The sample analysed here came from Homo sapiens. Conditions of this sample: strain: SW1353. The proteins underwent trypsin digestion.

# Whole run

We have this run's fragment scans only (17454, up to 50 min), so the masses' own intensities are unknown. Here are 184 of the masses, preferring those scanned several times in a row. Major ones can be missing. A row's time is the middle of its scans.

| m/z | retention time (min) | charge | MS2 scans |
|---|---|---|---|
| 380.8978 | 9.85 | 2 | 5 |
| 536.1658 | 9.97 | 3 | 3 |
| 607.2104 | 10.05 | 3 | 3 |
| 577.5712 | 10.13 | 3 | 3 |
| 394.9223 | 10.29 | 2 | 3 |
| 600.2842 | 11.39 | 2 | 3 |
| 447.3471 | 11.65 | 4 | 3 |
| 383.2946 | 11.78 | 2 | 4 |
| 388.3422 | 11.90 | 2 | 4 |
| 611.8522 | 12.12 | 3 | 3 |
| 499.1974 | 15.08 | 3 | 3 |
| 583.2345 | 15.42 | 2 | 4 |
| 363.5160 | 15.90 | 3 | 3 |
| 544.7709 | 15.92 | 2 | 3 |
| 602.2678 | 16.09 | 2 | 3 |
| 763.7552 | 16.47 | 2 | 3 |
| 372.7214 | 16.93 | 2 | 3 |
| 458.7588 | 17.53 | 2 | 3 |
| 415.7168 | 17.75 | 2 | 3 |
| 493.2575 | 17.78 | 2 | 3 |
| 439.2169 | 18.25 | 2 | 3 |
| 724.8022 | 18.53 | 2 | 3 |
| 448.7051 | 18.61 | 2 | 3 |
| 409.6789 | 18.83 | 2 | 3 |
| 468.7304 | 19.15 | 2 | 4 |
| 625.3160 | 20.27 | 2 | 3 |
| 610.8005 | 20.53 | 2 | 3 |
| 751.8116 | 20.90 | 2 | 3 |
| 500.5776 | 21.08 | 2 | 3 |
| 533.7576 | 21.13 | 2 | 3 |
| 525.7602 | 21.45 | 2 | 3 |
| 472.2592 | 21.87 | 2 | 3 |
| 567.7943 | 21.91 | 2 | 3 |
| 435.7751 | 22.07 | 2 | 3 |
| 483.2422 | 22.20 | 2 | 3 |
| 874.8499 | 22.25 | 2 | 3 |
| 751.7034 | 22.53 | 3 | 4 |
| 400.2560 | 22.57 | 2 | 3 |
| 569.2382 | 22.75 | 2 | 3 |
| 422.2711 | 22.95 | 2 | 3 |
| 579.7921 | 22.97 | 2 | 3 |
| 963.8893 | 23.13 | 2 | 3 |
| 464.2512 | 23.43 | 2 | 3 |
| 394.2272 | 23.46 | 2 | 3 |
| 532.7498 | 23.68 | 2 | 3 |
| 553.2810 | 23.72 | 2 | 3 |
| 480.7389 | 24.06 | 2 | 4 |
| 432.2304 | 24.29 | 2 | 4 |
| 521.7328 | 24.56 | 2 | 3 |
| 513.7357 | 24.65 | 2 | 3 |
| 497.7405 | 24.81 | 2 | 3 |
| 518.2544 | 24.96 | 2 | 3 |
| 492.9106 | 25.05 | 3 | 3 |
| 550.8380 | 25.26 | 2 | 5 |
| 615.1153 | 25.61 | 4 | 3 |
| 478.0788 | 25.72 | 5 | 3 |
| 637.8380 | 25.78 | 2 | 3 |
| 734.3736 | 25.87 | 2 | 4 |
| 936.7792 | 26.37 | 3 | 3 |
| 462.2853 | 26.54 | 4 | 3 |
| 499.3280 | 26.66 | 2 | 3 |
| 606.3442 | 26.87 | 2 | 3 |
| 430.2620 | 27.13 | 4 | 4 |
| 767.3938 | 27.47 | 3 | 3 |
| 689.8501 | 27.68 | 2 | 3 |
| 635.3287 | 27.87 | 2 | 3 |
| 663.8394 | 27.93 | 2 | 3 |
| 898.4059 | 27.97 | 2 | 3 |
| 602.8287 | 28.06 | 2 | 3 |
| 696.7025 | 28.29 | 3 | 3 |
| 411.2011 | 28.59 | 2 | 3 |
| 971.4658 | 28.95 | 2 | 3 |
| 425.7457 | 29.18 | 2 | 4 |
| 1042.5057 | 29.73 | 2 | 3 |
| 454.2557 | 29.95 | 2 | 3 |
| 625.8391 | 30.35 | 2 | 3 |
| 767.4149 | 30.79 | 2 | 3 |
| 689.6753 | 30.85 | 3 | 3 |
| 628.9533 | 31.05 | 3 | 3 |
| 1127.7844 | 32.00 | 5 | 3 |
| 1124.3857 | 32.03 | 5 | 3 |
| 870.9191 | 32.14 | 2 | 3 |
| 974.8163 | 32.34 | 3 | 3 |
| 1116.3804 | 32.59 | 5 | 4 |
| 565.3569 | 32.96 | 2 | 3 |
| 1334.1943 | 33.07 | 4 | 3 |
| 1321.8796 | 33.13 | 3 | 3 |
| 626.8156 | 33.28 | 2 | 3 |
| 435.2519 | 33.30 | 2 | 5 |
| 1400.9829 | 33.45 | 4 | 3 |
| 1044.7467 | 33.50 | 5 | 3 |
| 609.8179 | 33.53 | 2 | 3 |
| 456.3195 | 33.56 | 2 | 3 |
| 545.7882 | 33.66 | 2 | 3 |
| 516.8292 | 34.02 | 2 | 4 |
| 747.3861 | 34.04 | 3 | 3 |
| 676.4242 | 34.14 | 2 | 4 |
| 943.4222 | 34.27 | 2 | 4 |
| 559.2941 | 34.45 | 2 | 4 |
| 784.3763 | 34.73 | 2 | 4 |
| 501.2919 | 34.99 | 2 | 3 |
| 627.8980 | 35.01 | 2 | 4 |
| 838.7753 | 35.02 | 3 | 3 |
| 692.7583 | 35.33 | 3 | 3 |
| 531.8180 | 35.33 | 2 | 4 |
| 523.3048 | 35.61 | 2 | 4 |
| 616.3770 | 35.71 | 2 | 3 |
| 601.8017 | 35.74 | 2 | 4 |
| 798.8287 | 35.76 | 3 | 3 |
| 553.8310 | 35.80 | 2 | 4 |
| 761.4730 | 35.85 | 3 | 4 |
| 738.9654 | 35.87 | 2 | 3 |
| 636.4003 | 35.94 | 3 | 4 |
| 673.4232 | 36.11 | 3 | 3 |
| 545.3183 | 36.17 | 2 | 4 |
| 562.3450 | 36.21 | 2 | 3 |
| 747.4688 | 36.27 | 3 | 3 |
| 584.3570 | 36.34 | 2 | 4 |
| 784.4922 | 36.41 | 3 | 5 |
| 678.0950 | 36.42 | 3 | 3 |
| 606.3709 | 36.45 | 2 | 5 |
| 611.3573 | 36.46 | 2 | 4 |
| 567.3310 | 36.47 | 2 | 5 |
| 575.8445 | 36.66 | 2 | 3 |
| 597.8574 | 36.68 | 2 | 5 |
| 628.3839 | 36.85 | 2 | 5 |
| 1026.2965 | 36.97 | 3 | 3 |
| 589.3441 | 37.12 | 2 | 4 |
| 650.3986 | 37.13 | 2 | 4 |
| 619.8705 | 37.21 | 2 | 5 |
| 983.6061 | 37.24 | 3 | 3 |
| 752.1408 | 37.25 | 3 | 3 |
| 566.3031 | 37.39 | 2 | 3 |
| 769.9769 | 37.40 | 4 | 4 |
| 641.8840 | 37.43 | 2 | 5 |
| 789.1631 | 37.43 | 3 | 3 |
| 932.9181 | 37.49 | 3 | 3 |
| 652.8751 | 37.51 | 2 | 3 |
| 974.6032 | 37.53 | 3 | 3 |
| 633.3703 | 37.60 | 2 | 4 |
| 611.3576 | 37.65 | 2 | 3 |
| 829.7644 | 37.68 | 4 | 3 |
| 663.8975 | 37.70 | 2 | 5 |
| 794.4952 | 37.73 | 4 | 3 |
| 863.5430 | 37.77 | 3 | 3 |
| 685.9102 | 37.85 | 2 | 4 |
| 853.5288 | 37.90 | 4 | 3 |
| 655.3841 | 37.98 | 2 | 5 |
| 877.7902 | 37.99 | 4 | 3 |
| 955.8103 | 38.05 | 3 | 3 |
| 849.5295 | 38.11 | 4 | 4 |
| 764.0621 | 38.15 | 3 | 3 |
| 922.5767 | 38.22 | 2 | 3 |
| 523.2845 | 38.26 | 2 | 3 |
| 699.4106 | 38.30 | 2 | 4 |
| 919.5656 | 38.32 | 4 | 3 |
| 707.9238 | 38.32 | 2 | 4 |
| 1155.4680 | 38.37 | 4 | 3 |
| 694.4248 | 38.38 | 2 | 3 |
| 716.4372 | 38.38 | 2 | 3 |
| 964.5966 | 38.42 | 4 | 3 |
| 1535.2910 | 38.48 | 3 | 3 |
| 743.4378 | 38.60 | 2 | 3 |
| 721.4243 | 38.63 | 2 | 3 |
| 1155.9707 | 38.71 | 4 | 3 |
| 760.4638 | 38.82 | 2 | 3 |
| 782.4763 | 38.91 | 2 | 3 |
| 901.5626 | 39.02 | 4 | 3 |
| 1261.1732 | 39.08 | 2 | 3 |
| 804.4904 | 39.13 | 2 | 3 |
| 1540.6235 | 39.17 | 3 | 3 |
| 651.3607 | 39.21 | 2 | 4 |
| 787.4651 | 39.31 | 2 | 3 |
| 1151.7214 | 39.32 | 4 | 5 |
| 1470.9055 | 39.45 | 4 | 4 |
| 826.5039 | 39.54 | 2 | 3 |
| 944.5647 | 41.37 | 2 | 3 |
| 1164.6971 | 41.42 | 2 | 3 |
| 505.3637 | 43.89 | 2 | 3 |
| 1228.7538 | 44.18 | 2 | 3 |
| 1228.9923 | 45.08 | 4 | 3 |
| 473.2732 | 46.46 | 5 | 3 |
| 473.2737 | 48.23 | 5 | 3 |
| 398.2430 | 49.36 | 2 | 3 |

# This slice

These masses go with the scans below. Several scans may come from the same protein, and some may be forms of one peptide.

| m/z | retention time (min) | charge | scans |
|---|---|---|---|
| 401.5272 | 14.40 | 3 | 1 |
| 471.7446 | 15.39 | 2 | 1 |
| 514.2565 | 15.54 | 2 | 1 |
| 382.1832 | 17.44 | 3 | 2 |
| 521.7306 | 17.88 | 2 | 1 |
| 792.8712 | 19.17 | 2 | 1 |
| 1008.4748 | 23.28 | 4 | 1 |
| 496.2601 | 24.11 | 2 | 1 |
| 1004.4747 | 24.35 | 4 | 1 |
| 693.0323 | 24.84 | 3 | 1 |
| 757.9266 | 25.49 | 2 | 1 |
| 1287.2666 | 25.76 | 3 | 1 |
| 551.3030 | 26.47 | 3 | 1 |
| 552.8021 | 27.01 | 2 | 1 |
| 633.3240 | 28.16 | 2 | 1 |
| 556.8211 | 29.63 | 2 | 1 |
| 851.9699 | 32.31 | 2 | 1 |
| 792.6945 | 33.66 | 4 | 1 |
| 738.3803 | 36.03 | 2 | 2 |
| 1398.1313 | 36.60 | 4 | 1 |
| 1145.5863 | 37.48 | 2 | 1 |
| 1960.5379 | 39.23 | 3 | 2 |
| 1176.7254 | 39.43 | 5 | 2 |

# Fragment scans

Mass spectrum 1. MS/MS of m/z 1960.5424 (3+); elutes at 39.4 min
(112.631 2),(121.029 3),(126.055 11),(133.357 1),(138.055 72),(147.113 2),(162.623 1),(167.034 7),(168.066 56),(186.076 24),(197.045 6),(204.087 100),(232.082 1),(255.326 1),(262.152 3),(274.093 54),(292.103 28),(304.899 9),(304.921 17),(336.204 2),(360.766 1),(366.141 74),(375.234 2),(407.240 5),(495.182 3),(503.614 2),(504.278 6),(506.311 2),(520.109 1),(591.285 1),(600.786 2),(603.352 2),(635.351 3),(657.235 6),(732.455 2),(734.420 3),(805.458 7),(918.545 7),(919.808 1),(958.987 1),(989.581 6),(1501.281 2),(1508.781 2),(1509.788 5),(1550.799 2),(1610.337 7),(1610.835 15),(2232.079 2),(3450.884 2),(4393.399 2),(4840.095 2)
Candidate sequences:
1. VVHAVEVALATFNAESN[Glycan:HexNAc5Hex6NeuAc3]GSYLQLVEISR picked at isotope +2 [very likely, 90%]
Marked peaks:
ion	m/z
ox HexNAc fragment	138.055
ox HexNAc-2H2O	168.066
ox HexNAc-H2O	186.076
ox HexNAc	204.087
y2	262.152
ox NeuAc-H2O	274.093
ox NeuAc	292.103
b3	336.204
ox HexHexNAc	366.141
y3	375.234
b4	407.240
y4	504.278
b5	506.311
y5	603.352
b6	635.351
ox HexHexNAcNeuAc	657.235
b7	734.420
b8	805.458
b9	918.545
b10	989.581
Y0(2+)	1508.781
Y1(2+)	1610.337
Y1(2+) iso1	1610.835

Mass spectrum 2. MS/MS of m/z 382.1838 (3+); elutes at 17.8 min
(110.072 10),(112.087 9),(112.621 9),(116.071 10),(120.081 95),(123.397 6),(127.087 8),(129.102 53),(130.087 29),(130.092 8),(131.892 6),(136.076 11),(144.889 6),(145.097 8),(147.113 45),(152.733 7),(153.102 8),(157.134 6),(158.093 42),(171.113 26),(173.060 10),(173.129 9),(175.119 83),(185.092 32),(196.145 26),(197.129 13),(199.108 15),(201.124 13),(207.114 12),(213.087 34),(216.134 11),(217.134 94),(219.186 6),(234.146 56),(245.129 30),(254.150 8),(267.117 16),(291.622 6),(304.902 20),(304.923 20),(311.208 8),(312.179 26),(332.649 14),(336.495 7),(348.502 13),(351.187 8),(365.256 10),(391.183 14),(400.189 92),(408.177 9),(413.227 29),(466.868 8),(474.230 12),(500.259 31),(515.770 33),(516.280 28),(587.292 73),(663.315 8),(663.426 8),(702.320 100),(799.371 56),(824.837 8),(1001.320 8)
Candidate sequences:
1. TPFPDSSTHR [near certain, 99%]
Marked peaks:
ion	m/z
Imm-H	110.072
Imm-R-NH3	112.087
Imm-F	120.081
y1-NH3	158.093
a2	171.113
y1	175.119
PD-CO internal	185.092
b2	199.108
y3(2+)	207.114
PD internal	213.087
PF-CO internal	217.134
PF internal	245.129
y2	312.179
y9(3+)	348.502
y7-H2O(2+)	391.183
y7(2+)	400.189
y3	413.227
y4	500.259
y5	587.292
y6	702.320
y7	799.371

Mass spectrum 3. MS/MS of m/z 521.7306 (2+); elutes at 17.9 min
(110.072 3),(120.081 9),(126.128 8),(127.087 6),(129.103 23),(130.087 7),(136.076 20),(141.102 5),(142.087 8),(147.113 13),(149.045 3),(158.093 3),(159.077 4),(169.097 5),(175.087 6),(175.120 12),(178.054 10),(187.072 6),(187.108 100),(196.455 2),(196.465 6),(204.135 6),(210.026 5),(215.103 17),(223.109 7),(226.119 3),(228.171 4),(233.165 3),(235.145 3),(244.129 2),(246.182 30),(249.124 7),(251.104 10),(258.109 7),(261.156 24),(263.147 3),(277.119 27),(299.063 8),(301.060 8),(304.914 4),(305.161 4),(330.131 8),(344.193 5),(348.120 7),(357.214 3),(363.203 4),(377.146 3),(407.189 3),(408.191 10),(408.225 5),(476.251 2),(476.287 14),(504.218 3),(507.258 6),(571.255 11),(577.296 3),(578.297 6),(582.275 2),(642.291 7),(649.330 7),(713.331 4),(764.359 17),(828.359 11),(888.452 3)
Candidate sequences:
1. DVDAAYM[Oxidation]NK [near certain, 99%]
Marked peaks:
ion	m/z
y1-H2O	129.103
y1-NH3	130.087
Imm-Y	136.076
y1	147.113
a2	187.108
b2	215.103
y2-NH3	244.129
DAA internal	258.109
y2	261.156
b3	330.131
y3-CH4SO	344.193
y3	408.191
y4-CH4SO	507.258
y4	571.255
y5-CH4SO	578.297
y5	642.291
y6-CH4SO	649.330
y6	713.331
y7-CH4SO	764.359
y7	828.359

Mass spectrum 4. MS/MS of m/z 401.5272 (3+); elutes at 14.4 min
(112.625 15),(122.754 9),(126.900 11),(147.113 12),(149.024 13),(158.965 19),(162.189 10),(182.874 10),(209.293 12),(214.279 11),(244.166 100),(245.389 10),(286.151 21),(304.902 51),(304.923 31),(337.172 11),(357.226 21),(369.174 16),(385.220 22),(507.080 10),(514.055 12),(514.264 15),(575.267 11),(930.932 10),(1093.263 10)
Candidate sequences:
1. REVENSEDPK [near certain, 99%]
Marked peaks:
ion	m/z
y1	147.113
y2	244.166
b2	286.151
a3	357.226
b3	385.220
b4	514.264
y5	575.267

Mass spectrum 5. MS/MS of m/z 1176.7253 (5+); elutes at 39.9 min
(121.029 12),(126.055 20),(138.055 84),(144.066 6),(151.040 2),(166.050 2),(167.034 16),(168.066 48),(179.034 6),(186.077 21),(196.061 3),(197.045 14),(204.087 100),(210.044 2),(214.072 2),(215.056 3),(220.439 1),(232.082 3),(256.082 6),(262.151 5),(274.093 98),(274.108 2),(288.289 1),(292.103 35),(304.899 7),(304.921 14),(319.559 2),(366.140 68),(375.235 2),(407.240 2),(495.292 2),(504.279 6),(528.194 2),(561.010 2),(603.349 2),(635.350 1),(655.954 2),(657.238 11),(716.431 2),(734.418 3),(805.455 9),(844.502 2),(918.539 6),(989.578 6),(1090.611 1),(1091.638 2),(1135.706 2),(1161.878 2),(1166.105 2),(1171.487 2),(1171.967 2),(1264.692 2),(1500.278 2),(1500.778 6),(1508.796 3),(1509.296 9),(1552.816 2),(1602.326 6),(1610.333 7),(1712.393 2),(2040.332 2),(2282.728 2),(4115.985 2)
Candidate sequences:
1. VVHAVEVALATFNAESN[Glycan:HexNAc5Hex6NeuAc3]GSYLQLVEISR picked at isotope +2 [very likely, 90%]
Marked peaks:
ion	m/z
ox HexNAc fragment	138.055
ox HexNAc fragment	144.066
ox HexNAc-2H2O	168.066
ox HexNAc-H2O	186.077
ox HexNAc	204.087
y2	262.151
ox NeuAc-H2O	274.093
ox NeuAc	292.103
ox HexHexNAc	366.140
y3	375.235
b4	407.240
b10(2+)	495.292
y4	504.279
ox Hex2HexNAc	528.194
y5	603.349
b6	635.350
ox HexHexNAcNeuAc	657.238
y6	716.431
b7	734.418
b8	805.455
b9	918.539
b10	989.578
b11	1090.611
y11	1264.692
Y0(2+)	1508.796
Y0(2+) iso1	1509.296
Y1(2+)	1610.333

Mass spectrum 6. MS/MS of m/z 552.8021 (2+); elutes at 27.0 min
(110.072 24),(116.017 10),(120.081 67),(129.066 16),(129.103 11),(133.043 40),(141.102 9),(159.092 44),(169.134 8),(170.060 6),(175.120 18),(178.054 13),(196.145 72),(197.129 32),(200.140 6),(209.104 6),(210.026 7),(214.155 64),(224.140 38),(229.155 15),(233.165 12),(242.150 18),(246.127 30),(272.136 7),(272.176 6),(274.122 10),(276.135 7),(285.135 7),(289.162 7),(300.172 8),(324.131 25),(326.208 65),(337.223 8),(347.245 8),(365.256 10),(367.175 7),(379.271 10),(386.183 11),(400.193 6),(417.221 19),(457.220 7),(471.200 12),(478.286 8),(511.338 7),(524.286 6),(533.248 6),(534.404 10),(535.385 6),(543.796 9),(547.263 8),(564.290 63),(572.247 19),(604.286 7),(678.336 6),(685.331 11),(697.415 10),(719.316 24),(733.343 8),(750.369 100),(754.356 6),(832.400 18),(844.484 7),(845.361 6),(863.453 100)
Candidate sequences:
1. IQIWFQNR [toss-up, 45%]
2. IQLWFQNR [toss-up, 45%]
3. QIIWFQNR [long shot, 5%]
Marked peaks (best match):
ion	m/z
Imm-F	120.081
Imm-W	159.092
y1	175.120
a2	214.155
b2-H2O	224.140
b2	242.150
y2-NH3	272.136
IW-CO internal	272.176
FQ internal	276.135
y2	289.162
IW internal	300.172
b3-H2O	337.223
y5-NH3(2+)	367.175
y3-NH3	400.193
y3	417.221
b4-NH3	524.286
parent-H2O(2+)	543.796
y4-NH3	547.263
y4	564.290
y5-NH3	733.343
y5	750.369
y6	863.453

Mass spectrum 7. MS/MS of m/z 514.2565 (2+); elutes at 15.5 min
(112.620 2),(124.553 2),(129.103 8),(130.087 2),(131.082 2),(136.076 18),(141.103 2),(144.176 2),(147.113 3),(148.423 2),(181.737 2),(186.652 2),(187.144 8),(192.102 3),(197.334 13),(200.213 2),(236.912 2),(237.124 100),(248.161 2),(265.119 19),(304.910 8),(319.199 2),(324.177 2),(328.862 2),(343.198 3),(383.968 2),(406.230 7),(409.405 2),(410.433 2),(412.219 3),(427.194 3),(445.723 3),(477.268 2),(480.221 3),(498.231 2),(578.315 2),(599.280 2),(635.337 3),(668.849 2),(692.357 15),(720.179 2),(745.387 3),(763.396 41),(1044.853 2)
Candidate sequences:
1. TYAGGTASATK [near certain, 99%]
Marked peaks:
ion	m/z
y1-H2O	129.103
y1-NH3	130.087
Imm-Y	136.076
y1	147.113
a2	237.124
y2	248.161
b2	265.119
y3	319.199
y4	406.230
y5	477.268
y6	578.315
y7	635.337
y8	692.357
y9-H2O	745.387
y9	763.396

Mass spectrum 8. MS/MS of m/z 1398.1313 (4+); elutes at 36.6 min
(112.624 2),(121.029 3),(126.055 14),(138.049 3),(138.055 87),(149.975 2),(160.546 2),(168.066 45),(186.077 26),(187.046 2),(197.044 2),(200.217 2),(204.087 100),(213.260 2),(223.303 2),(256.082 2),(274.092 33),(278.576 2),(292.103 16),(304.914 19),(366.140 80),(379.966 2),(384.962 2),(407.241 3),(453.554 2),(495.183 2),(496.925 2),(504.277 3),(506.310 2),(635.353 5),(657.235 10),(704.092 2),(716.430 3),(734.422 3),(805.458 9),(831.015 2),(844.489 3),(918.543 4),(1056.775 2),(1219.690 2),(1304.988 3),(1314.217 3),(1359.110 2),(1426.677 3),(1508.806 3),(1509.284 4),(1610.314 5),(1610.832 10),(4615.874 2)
Candidate sequences: no confident match

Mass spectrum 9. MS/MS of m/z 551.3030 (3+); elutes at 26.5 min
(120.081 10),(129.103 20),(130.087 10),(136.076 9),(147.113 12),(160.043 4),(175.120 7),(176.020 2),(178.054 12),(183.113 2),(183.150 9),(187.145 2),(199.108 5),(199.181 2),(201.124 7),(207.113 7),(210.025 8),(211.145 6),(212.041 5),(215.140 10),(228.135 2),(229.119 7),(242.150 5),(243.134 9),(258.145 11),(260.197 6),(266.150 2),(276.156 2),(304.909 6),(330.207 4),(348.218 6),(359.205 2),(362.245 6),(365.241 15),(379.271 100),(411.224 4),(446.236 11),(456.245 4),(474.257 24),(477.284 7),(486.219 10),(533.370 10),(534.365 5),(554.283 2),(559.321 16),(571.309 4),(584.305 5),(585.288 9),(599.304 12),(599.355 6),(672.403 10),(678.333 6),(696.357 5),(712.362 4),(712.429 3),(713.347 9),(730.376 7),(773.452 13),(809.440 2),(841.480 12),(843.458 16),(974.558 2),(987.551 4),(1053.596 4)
Candidate sequences:
1. LEENLPILQQPTEK [near certain, 99%]
Marked peaks:
ion	m/z
y1-H2O	129.103
y1-NH3	130.087
y1	147.113
a2	215.140
y4-NH3(2+)	229.119
b2	243.134
y2-H2O	258.145
y2	276.156
y4-H2O	456.245
y4	474.257
b4	486.219
a5	571.309
y5-H2O	584.305
y5-NH3	585.288
b5	599.304
b6	696.357
y6-H2O	712.362
y6-NH3	713.347
y6	730.376
b7	809.440
y7	843.458
y9	1053.596

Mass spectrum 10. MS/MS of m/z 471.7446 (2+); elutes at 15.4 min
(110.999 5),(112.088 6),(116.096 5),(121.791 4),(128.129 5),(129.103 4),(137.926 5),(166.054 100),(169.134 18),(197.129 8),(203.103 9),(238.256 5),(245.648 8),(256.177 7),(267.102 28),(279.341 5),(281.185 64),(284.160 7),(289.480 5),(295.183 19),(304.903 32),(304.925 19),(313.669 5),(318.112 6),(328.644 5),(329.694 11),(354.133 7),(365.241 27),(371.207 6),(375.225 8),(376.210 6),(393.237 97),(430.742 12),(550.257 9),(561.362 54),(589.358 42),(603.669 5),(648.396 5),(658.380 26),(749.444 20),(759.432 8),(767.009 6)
Candidate sequences:
1. RVHPVSTM[Oxidation] [near certain, 99%]
Marked peaks:
ion	m/z
Imm-R-NH3	112.088
y1	166.054
PV-CO internal	169.134
PV internal	197.129
y2-CH4SO	203.103
b4(2+)	245.648
b2	256.177
y2	267.102
PVS internal	284.160
b5(2+)	295.183
b6-H2O(2+)	329.694
y3	354.133
a3	365.241
b3-H2O	375.225
b3-NH3	376.210
b3	393.237
y5	550.257
a5	561.362
b5	589.358
b6-H2O	658.380
b7-H2O	759.432

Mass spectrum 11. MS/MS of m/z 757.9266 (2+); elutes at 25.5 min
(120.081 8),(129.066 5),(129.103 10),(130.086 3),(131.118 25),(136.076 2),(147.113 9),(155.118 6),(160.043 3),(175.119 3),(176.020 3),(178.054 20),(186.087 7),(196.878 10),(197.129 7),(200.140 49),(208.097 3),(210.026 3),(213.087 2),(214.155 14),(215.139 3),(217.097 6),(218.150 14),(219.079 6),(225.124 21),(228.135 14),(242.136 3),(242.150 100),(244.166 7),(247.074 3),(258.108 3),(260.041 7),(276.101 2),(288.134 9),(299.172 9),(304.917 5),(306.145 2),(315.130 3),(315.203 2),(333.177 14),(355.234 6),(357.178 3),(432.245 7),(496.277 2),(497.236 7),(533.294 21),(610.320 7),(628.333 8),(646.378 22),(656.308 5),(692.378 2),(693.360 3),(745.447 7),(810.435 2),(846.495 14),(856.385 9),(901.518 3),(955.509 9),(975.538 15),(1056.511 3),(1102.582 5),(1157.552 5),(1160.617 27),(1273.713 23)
Candidate sequences:
1. IQIGQETVITVDAK [near certain, 99%]
Marked peaks:
ion	m/z
y1-H2O	129.103
y1-NH3	130.086
y1	147.113
GQ internal	186.087
IT-H2O internal	197.129
y2-H2O	200.140
a2	214.155
IT internal	215.139
y2	218.150
b2-NH3	225.124
b2	242.150
QE internal	258.108
QIG internal	299.172
GQE internal	315.130
y3	333.177
b3	355.234
y4	432.245
y5	533.294
y6	646.378
y13-H2O(2+)	692.378
y7	745.447
y8	846.495
y9	975.538
y11	1160.617
y12	1273.713

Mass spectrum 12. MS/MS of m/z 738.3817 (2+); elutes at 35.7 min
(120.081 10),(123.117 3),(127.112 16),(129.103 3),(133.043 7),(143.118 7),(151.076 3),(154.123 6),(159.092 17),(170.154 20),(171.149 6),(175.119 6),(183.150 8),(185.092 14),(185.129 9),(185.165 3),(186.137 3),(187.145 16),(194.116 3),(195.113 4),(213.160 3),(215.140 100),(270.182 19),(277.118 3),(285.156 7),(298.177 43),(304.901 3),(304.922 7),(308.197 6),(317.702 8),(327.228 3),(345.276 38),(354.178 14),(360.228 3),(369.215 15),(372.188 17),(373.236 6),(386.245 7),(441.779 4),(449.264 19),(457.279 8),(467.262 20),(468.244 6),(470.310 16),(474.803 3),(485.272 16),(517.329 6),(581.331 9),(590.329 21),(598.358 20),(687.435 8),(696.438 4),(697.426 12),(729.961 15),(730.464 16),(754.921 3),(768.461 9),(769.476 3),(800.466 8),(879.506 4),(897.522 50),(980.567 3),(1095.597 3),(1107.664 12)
Candidate sequences:
1. [Carbamidomethyl]-LGGSLIVAFEGC[Carbamidomethyl]PV [likely, 75%]
Marked peaks:
ion	m/z
Imm-F	120.081
Imm-C(cam)	133.043
a1	143.118
y2	215.140
b3	285.156
b4-H2O	354.178
b4	372.188
a5	457.279
b5-H2O	467.262
b5	485.272
b6	598.358
b7	697.426
b8	768.461
b9-H2O	897.522

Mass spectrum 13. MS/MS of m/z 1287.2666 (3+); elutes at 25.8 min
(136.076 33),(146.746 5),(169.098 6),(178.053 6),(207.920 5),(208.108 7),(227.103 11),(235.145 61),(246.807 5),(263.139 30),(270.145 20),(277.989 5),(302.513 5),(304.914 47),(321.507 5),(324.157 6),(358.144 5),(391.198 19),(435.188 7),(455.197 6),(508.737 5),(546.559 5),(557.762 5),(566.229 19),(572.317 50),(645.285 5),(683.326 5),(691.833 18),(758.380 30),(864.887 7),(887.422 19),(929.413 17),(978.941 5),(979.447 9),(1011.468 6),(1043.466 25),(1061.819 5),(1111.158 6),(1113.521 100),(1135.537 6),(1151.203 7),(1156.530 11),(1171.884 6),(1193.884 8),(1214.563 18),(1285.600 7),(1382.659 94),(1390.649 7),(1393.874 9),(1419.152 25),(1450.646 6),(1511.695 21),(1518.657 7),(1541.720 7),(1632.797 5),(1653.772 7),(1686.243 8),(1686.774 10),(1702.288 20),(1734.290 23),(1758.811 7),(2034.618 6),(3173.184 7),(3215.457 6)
Candidate sequences:
1. YVQPPEMIGPM[Oxidation]RPEQFSDEVEPATPEEGEPATQR picked at isotope +2 [likely, 80%]
2. YVQPPEM[Oxidation]IGPMRPEQFSDEVEPATPEEGEPATQR picked at isotope +2 [long shot, 10%]
The fragments leave the site open.
Marked peaks (best match):
ion	m/z
Imm-Y	136.076
PA internal	169.098
PE internal	227.103
a2	235.145
b2	263.139
PAT internal	270.145
PPE internal	324.157
PEM internal	358.144
b3	391.198
PPEM internal	455.197
y9(2+)	508.737
y5	572.317
y13-NH3(2+)	683.326
y13(2+)	691.833
y7	758.380
y8	887.422
y10	1113.521
y31(3+)	1156.530
y11	1214.563
y12	1285.600
y13	1382.659
y26(2+)	1450.646
y14	1511.695
y31-CH4SO(2+)	1702.288
y31(2+)	1734.290

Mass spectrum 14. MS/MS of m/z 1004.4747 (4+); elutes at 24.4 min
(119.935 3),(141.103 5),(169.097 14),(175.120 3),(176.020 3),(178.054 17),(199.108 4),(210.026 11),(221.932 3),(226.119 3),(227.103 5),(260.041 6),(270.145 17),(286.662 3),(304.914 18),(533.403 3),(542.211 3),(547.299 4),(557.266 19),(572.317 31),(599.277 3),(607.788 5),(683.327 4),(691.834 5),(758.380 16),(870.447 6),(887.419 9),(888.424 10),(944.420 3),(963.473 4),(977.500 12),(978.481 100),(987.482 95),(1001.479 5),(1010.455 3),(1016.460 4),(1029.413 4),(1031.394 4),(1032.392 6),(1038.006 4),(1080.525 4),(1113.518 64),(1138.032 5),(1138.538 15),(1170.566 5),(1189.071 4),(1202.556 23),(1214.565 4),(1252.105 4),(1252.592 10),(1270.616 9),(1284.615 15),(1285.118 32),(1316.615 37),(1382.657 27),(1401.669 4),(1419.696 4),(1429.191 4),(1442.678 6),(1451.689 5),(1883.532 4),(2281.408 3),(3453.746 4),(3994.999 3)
Candidate sequences:
1. RYVQPPEMIGPM[Oxidation]RPEQFSDEVEPATPEEGEPATQR picked at isotope +1 [very likely, 90%]
Marked peaks:
ion	m/z
y1	175.120
PAT internal	270.145
y5(2+)	286.662
PEEGE internal	542.211
b4	547.299
y10(2+)	557.266
y5	572.317
y11-NH3(2+)	599.277
y11(2+)	607.788
y13-NH3(2+)	683.327
y13(2+)	691.834
y7	758.380
b7	870.447
y8	887.419
y8 iso1	888.424
b16(2+)	963.473
b8	1001.479
y9	1016.460
b18(2+)	1080.525
y10	1113.518
b19(2+)	1138.032
b19(2+) iso1	1138.538
b20(2+)	1202.556
y11	1214.565
b21(2+)	1252.105
b22(2+)	1316.615
y13	1382.657
b25-NH3(2+)	1442.678

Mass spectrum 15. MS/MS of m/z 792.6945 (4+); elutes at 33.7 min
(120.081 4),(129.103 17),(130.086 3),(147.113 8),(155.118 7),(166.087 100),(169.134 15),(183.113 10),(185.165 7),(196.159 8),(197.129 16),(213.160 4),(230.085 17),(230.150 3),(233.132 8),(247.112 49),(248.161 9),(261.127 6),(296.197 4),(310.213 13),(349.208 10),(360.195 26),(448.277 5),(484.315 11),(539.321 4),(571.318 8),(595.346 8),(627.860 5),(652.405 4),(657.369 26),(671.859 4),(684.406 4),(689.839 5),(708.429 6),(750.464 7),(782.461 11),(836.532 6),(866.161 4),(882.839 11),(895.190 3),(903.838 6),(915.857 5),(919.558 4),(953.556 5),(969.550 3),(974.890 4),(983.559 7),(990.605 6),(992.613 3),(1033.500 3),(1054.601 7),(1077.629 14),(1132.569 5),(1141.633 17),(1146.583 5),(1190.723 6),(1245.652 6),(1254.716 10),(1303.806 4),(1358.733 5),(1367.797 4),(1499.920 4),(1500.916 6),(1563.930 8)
Candidate sequences:
1. VMLVNSM[Dioxidation]NTVKELLPVLISAM[Oxidation]KIFVTTK [toss-up, 45%]
2. VM[Dioxidation]LVNSMNTVKELLPVLISAM[Oxidation]KIFVTTK [long shot, 35%]
The fragments leave the site open.
Marked peaks (best match):
ion	m/z
Imm-F	120.081
y1-H2O	129.103
y1-NH3	130.086
y1	147.113
y2-H2O	230.150
y2	248.161
LPV internal	310.213
y3	349.208
y4	448.277
KELL internal	484.315
y10-CH4SO(2+)	539.321
y10(2+)	571.318
y5	595.346
y11(2+)	627.860
y12-CH4SO(2+)	652.405
y12(2+)	684.406
b12(2+)	689.839
y6	708.429
y14-CH4SO(2+)	750.464
y14(2+)	782.461
y7	836.532
y8-CH4SO	919.558
y8	983.559
y9-CH4SO	990.605
y9	1054.601
y10-CH4SO	1077.629
y10	1141.633
y11-CH4SO	1190.723
y11	1254.716
y12-CH4SO	1303.806
y12	1367.797
y14-CH4SO	1499.920
y14-CH4SO iso1	1500.916
y14	1563.930

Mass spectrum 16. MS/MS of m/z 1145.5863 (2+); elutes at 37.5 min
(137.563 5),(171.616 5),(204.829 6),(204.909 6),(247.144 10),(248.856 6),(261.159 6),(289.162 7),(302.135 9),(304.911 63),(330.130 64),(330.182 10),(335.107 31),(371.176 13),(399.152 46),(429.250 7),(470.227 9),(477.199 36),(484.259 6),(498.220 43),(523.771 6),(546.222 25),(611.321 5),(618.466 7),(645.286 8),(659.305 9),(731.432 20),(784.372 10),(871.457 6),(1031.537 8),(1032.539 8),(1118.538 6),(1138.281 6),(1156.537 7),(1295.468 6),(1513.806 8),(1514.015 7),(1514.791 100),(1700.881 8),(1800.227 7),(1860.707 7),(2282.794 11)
Candidate sequences:
1. DDVFLSVPC[Carbamidomethyl]ILGQN[Deamidated]GISDLVK [very likely, 85%]
Marked peaks:
ion	m/z
a3	302.135
b3	330.130
PC[Carbamidomethyl]I internal	371.176
b4	477.199
PC[Carbamidomethyl]IL internal	484.259
b6-H2O	659.305
y7	731.432
y10	1031.537
y10 iso1	1032.539
y14	1514.791
y16	1700.881

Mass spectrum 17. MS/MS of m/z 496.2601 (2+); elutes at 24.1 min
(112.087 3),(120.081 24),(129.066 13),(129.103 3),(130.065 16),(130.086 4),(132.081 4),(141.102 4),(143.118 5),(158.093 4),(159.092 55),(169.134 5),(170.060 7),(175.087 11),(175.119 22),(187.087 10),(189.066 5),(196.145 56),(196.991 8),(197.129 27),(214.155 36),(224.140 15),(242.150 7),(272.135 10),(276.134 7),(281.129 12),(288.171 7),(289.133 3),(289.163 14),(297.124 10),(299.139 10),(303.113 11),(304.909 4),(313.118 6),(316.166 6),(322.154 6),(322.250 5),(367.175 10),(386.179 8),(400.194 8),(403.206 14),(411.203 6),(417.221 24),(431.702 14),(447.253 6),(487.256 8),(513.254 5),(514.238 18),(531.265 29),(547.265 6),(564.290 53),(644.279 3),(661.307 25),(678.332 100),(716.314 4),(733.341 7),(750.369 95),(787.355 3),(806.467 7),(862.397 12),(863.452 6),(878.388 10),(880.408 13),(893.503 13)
Candidate sequences:
1. QIWFQNR [toss-up, 50%]
2. QLWFQNR [toss-up, 50%]
The sequence fits with Ile and with Leu.
Marked peaks (best match):
ion	m/z
Imm-R-NH3	112.087
Imm-F	120.081
y1-NH3	158.093
Imm-W	159.092
y1	175.119
a2	214.155
b2-H2O	224.140
b2	242.150
y2-NH3	272.135
FQ internal	276.134
y2	289.163
y5-NH3(2+)	367.175
y3-NH3	400.194
b3-NH3	411.203
y3	417.221
parent-H2O(2+)	487.256
y4-NH3	547.265
y4	564.290
y5-NH3	733.341
y5	750.369
y6	863.452

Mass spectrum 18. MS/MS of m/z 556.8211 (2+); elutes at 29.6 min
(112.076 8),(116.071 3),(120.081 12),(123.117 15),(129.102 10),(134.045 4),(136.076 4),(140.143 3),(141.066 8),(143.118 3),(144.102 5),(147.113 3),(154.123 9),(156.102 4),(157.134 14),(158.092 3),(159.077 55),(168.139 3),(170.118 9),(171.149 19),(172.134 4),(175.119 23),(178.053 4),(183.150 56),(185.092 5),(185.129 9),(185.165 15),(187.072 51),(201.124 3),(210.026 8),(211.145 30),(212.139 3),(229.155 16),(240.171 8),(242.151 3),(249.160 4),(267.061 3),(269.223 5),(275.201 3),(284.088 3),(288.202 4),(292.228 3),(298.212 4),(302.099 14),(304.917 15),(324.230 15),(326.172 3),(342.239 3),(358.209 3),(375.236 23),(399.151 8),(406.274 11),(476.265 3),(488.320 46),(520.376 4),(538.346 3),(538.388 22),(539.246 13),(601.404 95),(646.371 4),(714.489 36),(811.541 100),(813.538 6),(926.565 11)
Candidate sequences:
1. DADPILISLR [near certain, 99%]
Marked peaks:
ion	m/z
y1-NH3	158.092
a2	159.077
y1	175.119
PI-CO internal	183.150
b2	187.072
IS internal	201.124
PI internal	211.145
b3-H2O	284.088
y2	288.202
b3	302.099
PIL internal	324.230
DPI internal	326.172
y3-NH3	358.209
y3	375.236
b4	399.151
y7(2+)	406.274
y4	488.320
y5	601.404
y6	714.489
y7	811.541
y8	926.565

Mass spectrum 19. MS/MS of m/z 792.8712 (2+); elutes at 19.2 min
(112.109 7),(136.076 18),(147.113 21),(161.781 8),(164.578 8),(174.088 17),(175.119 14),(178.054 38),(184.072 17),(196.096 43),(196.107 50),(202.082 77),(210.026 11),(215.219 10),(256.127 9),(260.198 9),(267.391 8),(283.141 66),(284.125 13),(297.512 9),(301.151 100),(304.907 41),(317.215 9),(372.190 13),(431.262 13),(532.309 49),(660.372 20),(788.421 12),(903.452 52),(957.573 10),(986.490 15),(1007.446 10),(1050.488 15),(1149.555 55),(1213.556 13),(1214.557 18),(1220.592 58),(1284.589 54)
Candidate sequences:
1. NSVAYM[Oxidation]DQQTGNLK [near certain, 99%]
Marked peaks:
ion	m/z
Imm-Y	136.076
y1	147.113
a2	174.088
b2-H2O	184.072
b2	202.082
y2	260.198
b3-H2O	283.141
b3-NH3	284.125
b3	301.151
b4	372.190
y4	431.262
y5	532.309
y6	660.372
y7	788.421
y8	903.452
y9-CH4SO	986.490
y9	1050.488
y10-CH4SO	1149.555
y10	1213.556
y10 iso1	1214.557
y11-CH4SO	1220.592
y11	1284.589

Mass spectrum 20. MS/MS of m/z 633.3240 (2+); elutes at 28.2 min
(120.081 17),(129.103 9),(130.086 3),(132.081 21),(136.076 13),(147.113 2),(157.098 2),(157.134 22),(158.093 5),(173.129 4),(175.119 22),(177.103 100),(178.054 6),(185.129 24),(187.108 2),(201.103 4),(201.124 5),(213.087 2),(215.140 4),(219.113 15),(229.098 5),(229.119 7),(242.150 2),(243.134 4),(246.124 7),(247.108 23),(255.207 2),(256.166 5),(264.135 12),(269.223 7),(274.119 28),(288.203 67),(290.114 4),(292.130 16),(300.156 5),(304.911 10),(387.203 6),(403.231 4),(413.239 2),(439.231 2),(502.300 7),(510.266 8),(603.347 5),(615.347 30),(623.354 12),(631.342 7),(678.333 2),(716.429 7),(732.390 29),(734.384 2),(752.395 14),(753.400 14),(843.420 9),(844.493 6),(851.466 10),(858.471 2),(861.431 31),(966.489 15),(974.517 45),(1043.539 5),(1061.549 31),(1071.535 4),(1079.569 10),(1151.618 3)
Candidate sequences:
1. [Carbamidomethyl]-FSLETEVDLR [likely, 80%]
Marked peaks:
ion	m/z
Imm-F	120.081
y1-NH3	158.093
SL-CO internal	173.129
y1	175.119
a1	177.103
SL internal	201.124
LE-CO internal	215.140
EV internal	229.119
LE internal	243.134
a2	264.135
b2-H2O	274.119
y2	288.203
b2	292.130
b3-H2O	387.203
y3	403.231
y4	502.300
y5	631.342
y6	732.390
y7-H2O	843.420
y7	861.431
y8	974.517
y9-H2O	1043.539
y9	1061.549

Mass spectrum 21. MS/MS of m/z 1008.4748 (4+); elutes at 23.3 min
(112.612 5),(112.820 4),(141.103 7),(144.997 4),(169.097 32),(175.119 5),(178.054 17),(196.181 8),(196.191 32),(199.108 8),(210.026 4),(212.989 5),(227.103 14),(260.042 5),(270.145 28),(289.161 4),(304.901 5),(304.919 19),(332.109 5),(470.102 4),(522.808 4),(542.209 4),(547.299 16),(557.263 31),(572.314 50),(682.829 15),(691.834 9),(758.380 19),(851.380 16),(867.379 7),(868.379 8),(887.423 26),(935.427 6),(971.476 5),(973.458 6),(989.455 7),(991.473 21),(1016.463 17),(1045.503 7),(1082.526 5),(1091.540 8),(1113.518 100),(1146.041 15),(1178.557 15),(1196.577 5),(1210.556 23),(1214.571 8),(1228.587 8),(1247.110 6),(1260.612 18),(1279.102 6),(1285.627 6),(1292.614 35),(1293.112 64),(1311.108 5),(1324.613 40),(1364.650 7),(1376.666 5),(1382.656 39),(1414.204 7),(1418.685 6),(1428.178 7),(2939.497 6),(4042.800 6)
Candidate sequences:
1. RYVEPPEM[Oxidation]IGPM[Oxidation]RPEQFSDEVEPATPEEGEPATQR [very likely, 90%]
Marked peaks:
ion	m/z
y1	175.119
PAT internal	270.145
SDE internal	332.109
PEEGE internal	542.209
y10(2+)	557.263
y5	572.314
y13-H2O(2+)	682.829
y13(2+)	691.834
y7	758.380
y8	887.423
b25(3+)	973.458
y9	1016.463
b17(2+)	1045.503
y10	1113.518
y11	1214.571
b11	1285.627
y13-H2O	1364.650
y13	1382.656

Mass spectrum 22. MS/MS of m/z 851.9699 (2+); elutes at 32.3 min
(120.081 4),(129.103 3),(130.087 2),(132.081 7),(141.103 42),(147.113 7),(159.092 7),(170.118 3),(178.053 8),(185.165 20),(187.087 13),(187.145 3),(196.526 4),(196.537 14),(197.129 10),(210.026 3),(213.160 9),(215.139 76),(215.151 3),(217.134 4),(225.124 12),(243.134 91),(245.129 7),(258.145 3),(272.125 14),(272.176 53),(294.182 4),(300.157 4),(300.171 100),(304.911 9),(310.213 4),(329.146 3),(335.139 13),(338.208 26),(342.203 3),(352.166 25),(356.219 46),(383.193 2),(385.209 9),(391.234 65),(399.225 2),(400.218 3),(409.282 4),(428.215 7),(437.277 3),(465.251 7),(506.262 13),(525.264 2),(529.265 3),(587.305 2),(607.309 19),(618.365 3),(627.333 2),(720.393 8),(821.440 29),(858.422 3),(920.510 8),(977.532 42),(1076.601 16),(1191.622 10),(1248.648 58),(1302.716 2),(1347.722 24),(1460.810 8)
Candidate sequences:
1. EILVGDVGVTITDPFK [near certain, 99%]
Marked peaks:
ion	m/z
Imm-F	120.081
y1-H2O	129.103
y1-NH3	130.087
y1	147.113
LV-CO internal	185.165
LV internal	213.160
a2	215.139
PF-CO internal	217.134
b2-H2O	225.124
b2	243.134
PF internal	245.129
GVT internal	258.145
VGD internal	272.125
y2	294.182
GDVG internal	329.146
b3-H2O	338.208
b3	356.219
LVGD internal	385.209
y3	391.234
b4-H2O	437.277
y4	506.262
y5	607.309
b6	627.333
y6	720.393
y7	821.440
y8	920.510
y9	977.532
y10	1076.601
y11	1191.622
y12	1248.648
y13	1347.722
y14	1460.810

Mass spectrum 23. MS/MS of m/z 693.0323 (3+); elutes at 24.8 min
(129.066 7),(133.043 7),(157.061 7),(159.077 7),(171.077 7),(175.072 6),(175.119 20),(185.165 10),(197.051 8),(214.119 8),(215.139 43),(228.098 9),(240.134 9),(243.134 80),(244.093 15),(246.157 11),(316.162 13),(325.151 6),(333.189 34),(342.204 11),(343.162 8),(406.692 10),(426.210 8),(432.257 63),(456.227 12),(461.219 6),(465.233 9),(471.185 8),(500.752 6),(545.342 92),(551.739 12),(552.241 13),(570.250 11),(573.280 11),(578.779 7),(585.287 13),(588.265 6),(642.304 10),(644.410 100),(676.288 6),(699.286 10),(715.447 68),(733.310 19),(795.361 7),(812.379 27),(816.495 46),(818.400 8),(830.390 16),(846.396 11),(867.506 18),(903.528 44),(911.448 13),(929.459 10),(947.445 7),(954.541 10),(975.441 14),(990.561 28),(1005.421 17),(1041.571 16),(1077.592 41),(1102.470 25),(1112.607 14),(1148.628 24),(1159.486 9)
Candidate sequences:
1. IEVNESGTVASSSTAVIVSAR [near certain, 99%]
Marked peaks:
ion	m/z
SS-H2O internal	157.061
GT internal	159.077
SS internal	175.072
y1	175.119
VN internal	214.119
a2	215.139
b2	243.134
NE internal	244.093
y2	246.157
y3-NH3	316.162
EVN-H2O internal	325.151
y3	333.189
b3	342.204
EVN internal	343.162
y4	432.257
y5	545.342
b5	585.287
y6	644.410
y7	715.447
b8-H2O	812.379
y8	816.495
b8	830.390
y9	903.528
b9-H2O	911.448
b9	929.459
y10	990.561
y11	1077.592
y12	1148.628

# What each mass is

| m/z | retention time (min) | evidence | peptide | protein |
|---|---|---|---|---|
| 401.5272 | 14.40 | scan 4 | REVENSEDPK | VCL |
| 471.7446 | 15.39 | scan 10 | RVHPVSTM[Oxidation] | LDHA (or a close relative) |
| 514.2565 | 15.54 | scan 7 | TYAGGTASATK | CAST |
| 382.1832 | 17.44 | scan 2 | TPFPDSSTHR | SERPINE1 |
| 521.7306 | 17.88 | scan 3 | DVDAAYM[Oxidation]NK | KRT5 (or a close relative), a contaminant |
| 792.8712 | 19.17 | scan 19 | NSVAYM[Oxidation]DQQTGNLK | COL1A1 |
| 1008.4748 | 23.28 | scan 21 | RYVEPPEM[Oxidation]IGPM[Oxidation]RPEQFSDEVEPATPEEGEPATQR | GAGE13 (or a close relative) |
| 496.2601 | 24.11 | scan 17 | QIWFQNR (I or L uncertain) | DUX1 (or a close relative) |
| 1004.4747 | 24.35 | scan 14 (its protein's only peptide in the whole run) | RYVQPPEMIGPM[Oxidation]RPEQFSDEVEPATPEEGEPATQR picked at isotope +1 | GAGE12G (or a close relative) (rests on one peptide) |
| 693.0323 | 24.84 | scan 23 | IEVNESGTVASSSTAVIVSAR | SERPINE1 |
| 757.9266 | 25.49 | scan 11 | IQIGQETVITVDAK | FLNC |
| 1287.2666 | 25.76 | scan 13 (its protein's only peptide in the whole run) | YVQPPEMIGPM[Oxidation]RPEQFSDEVEPATPEEGEPATQR picked at isotope +2 (site uncertain) | GAGE12G (or a close relative) (rests on one peptide) |
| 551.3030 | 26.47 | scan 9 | LEENLPILQQPTEK | PLIN3 |
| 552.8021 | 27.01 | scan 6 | IQIWFQNR (I or L uncertain) | DUX1 (or a close relative) |
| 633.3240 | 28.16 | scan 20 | [Carbamidomethyl]-FSLETEVDLR (uncertain) | SERPINE1, if the peptide is right |
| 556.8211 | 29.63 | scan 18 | DADPILISLR | CORO1B |
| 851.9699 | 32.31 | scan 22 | EILVGDVGVTITDPFK | DSTN |
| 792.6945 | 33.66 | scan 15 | VMLVNSM[Dioxidation]NTVKELLPVLISAM[Oxidation]KIFVTTK (only a guess) | VCL, if the peptide is right |
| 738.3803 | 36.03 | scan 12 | [Carbamidomethyl]-LGGSLIVAFEGC[Carbamidomethyl]PV (uncertain) | DSTN, if the peptide is right |
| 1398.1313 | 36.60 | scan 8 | unassigned | - |
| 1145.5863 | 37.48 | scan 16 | DDVFLSVPC[Carbamidomethyl]ILGQN[Deamidated]GISDLVK | LDHA |
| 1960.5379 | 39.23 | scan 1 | VVHAVEVALATFNAESN[Glycan:HexNAc5Hex6NeuAc3]GSYLQLVEISR picked at isotope +2 | AHSG of Bos taurus, a contaminant |
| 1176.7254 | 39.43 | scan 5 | VVHAVEVALATFNAESN[Glycan:HexNAc5Hex6NeuAc3]GSYLQLVEISR picked at isotope +2 | AHSG of Bos taurus, a contaminant |

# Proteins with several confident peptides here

- Scans 2 and 23: 2 peptides of Plasminogen activator inhibitor 1 (SERPINE1, P05121). These scans cover residues 200-209 and 349-369 of its 402 residues. Scan 20 may belong here too.
- Scans 6 and 17: 2 peptides of Double homeobox protein 1 (DUX1, O43812). These scans cover residues 138-145 of its 170 residues. Each could also come from a close relative.
- Scans 10 and 16: 2 peptides of L-lactate dehydrogenase A chain (LDHA, P00338). These scans cover residues 269-276 and 285-305 of its 332 residues. 1 of the peptides could also come from a close relative.
- Scans 13 and 14: 2 peptides of G antigen 12G (GAGE12G, P0CL81). These scans cover residues 16-50 of its 117 residues. Each could also come from a close relative.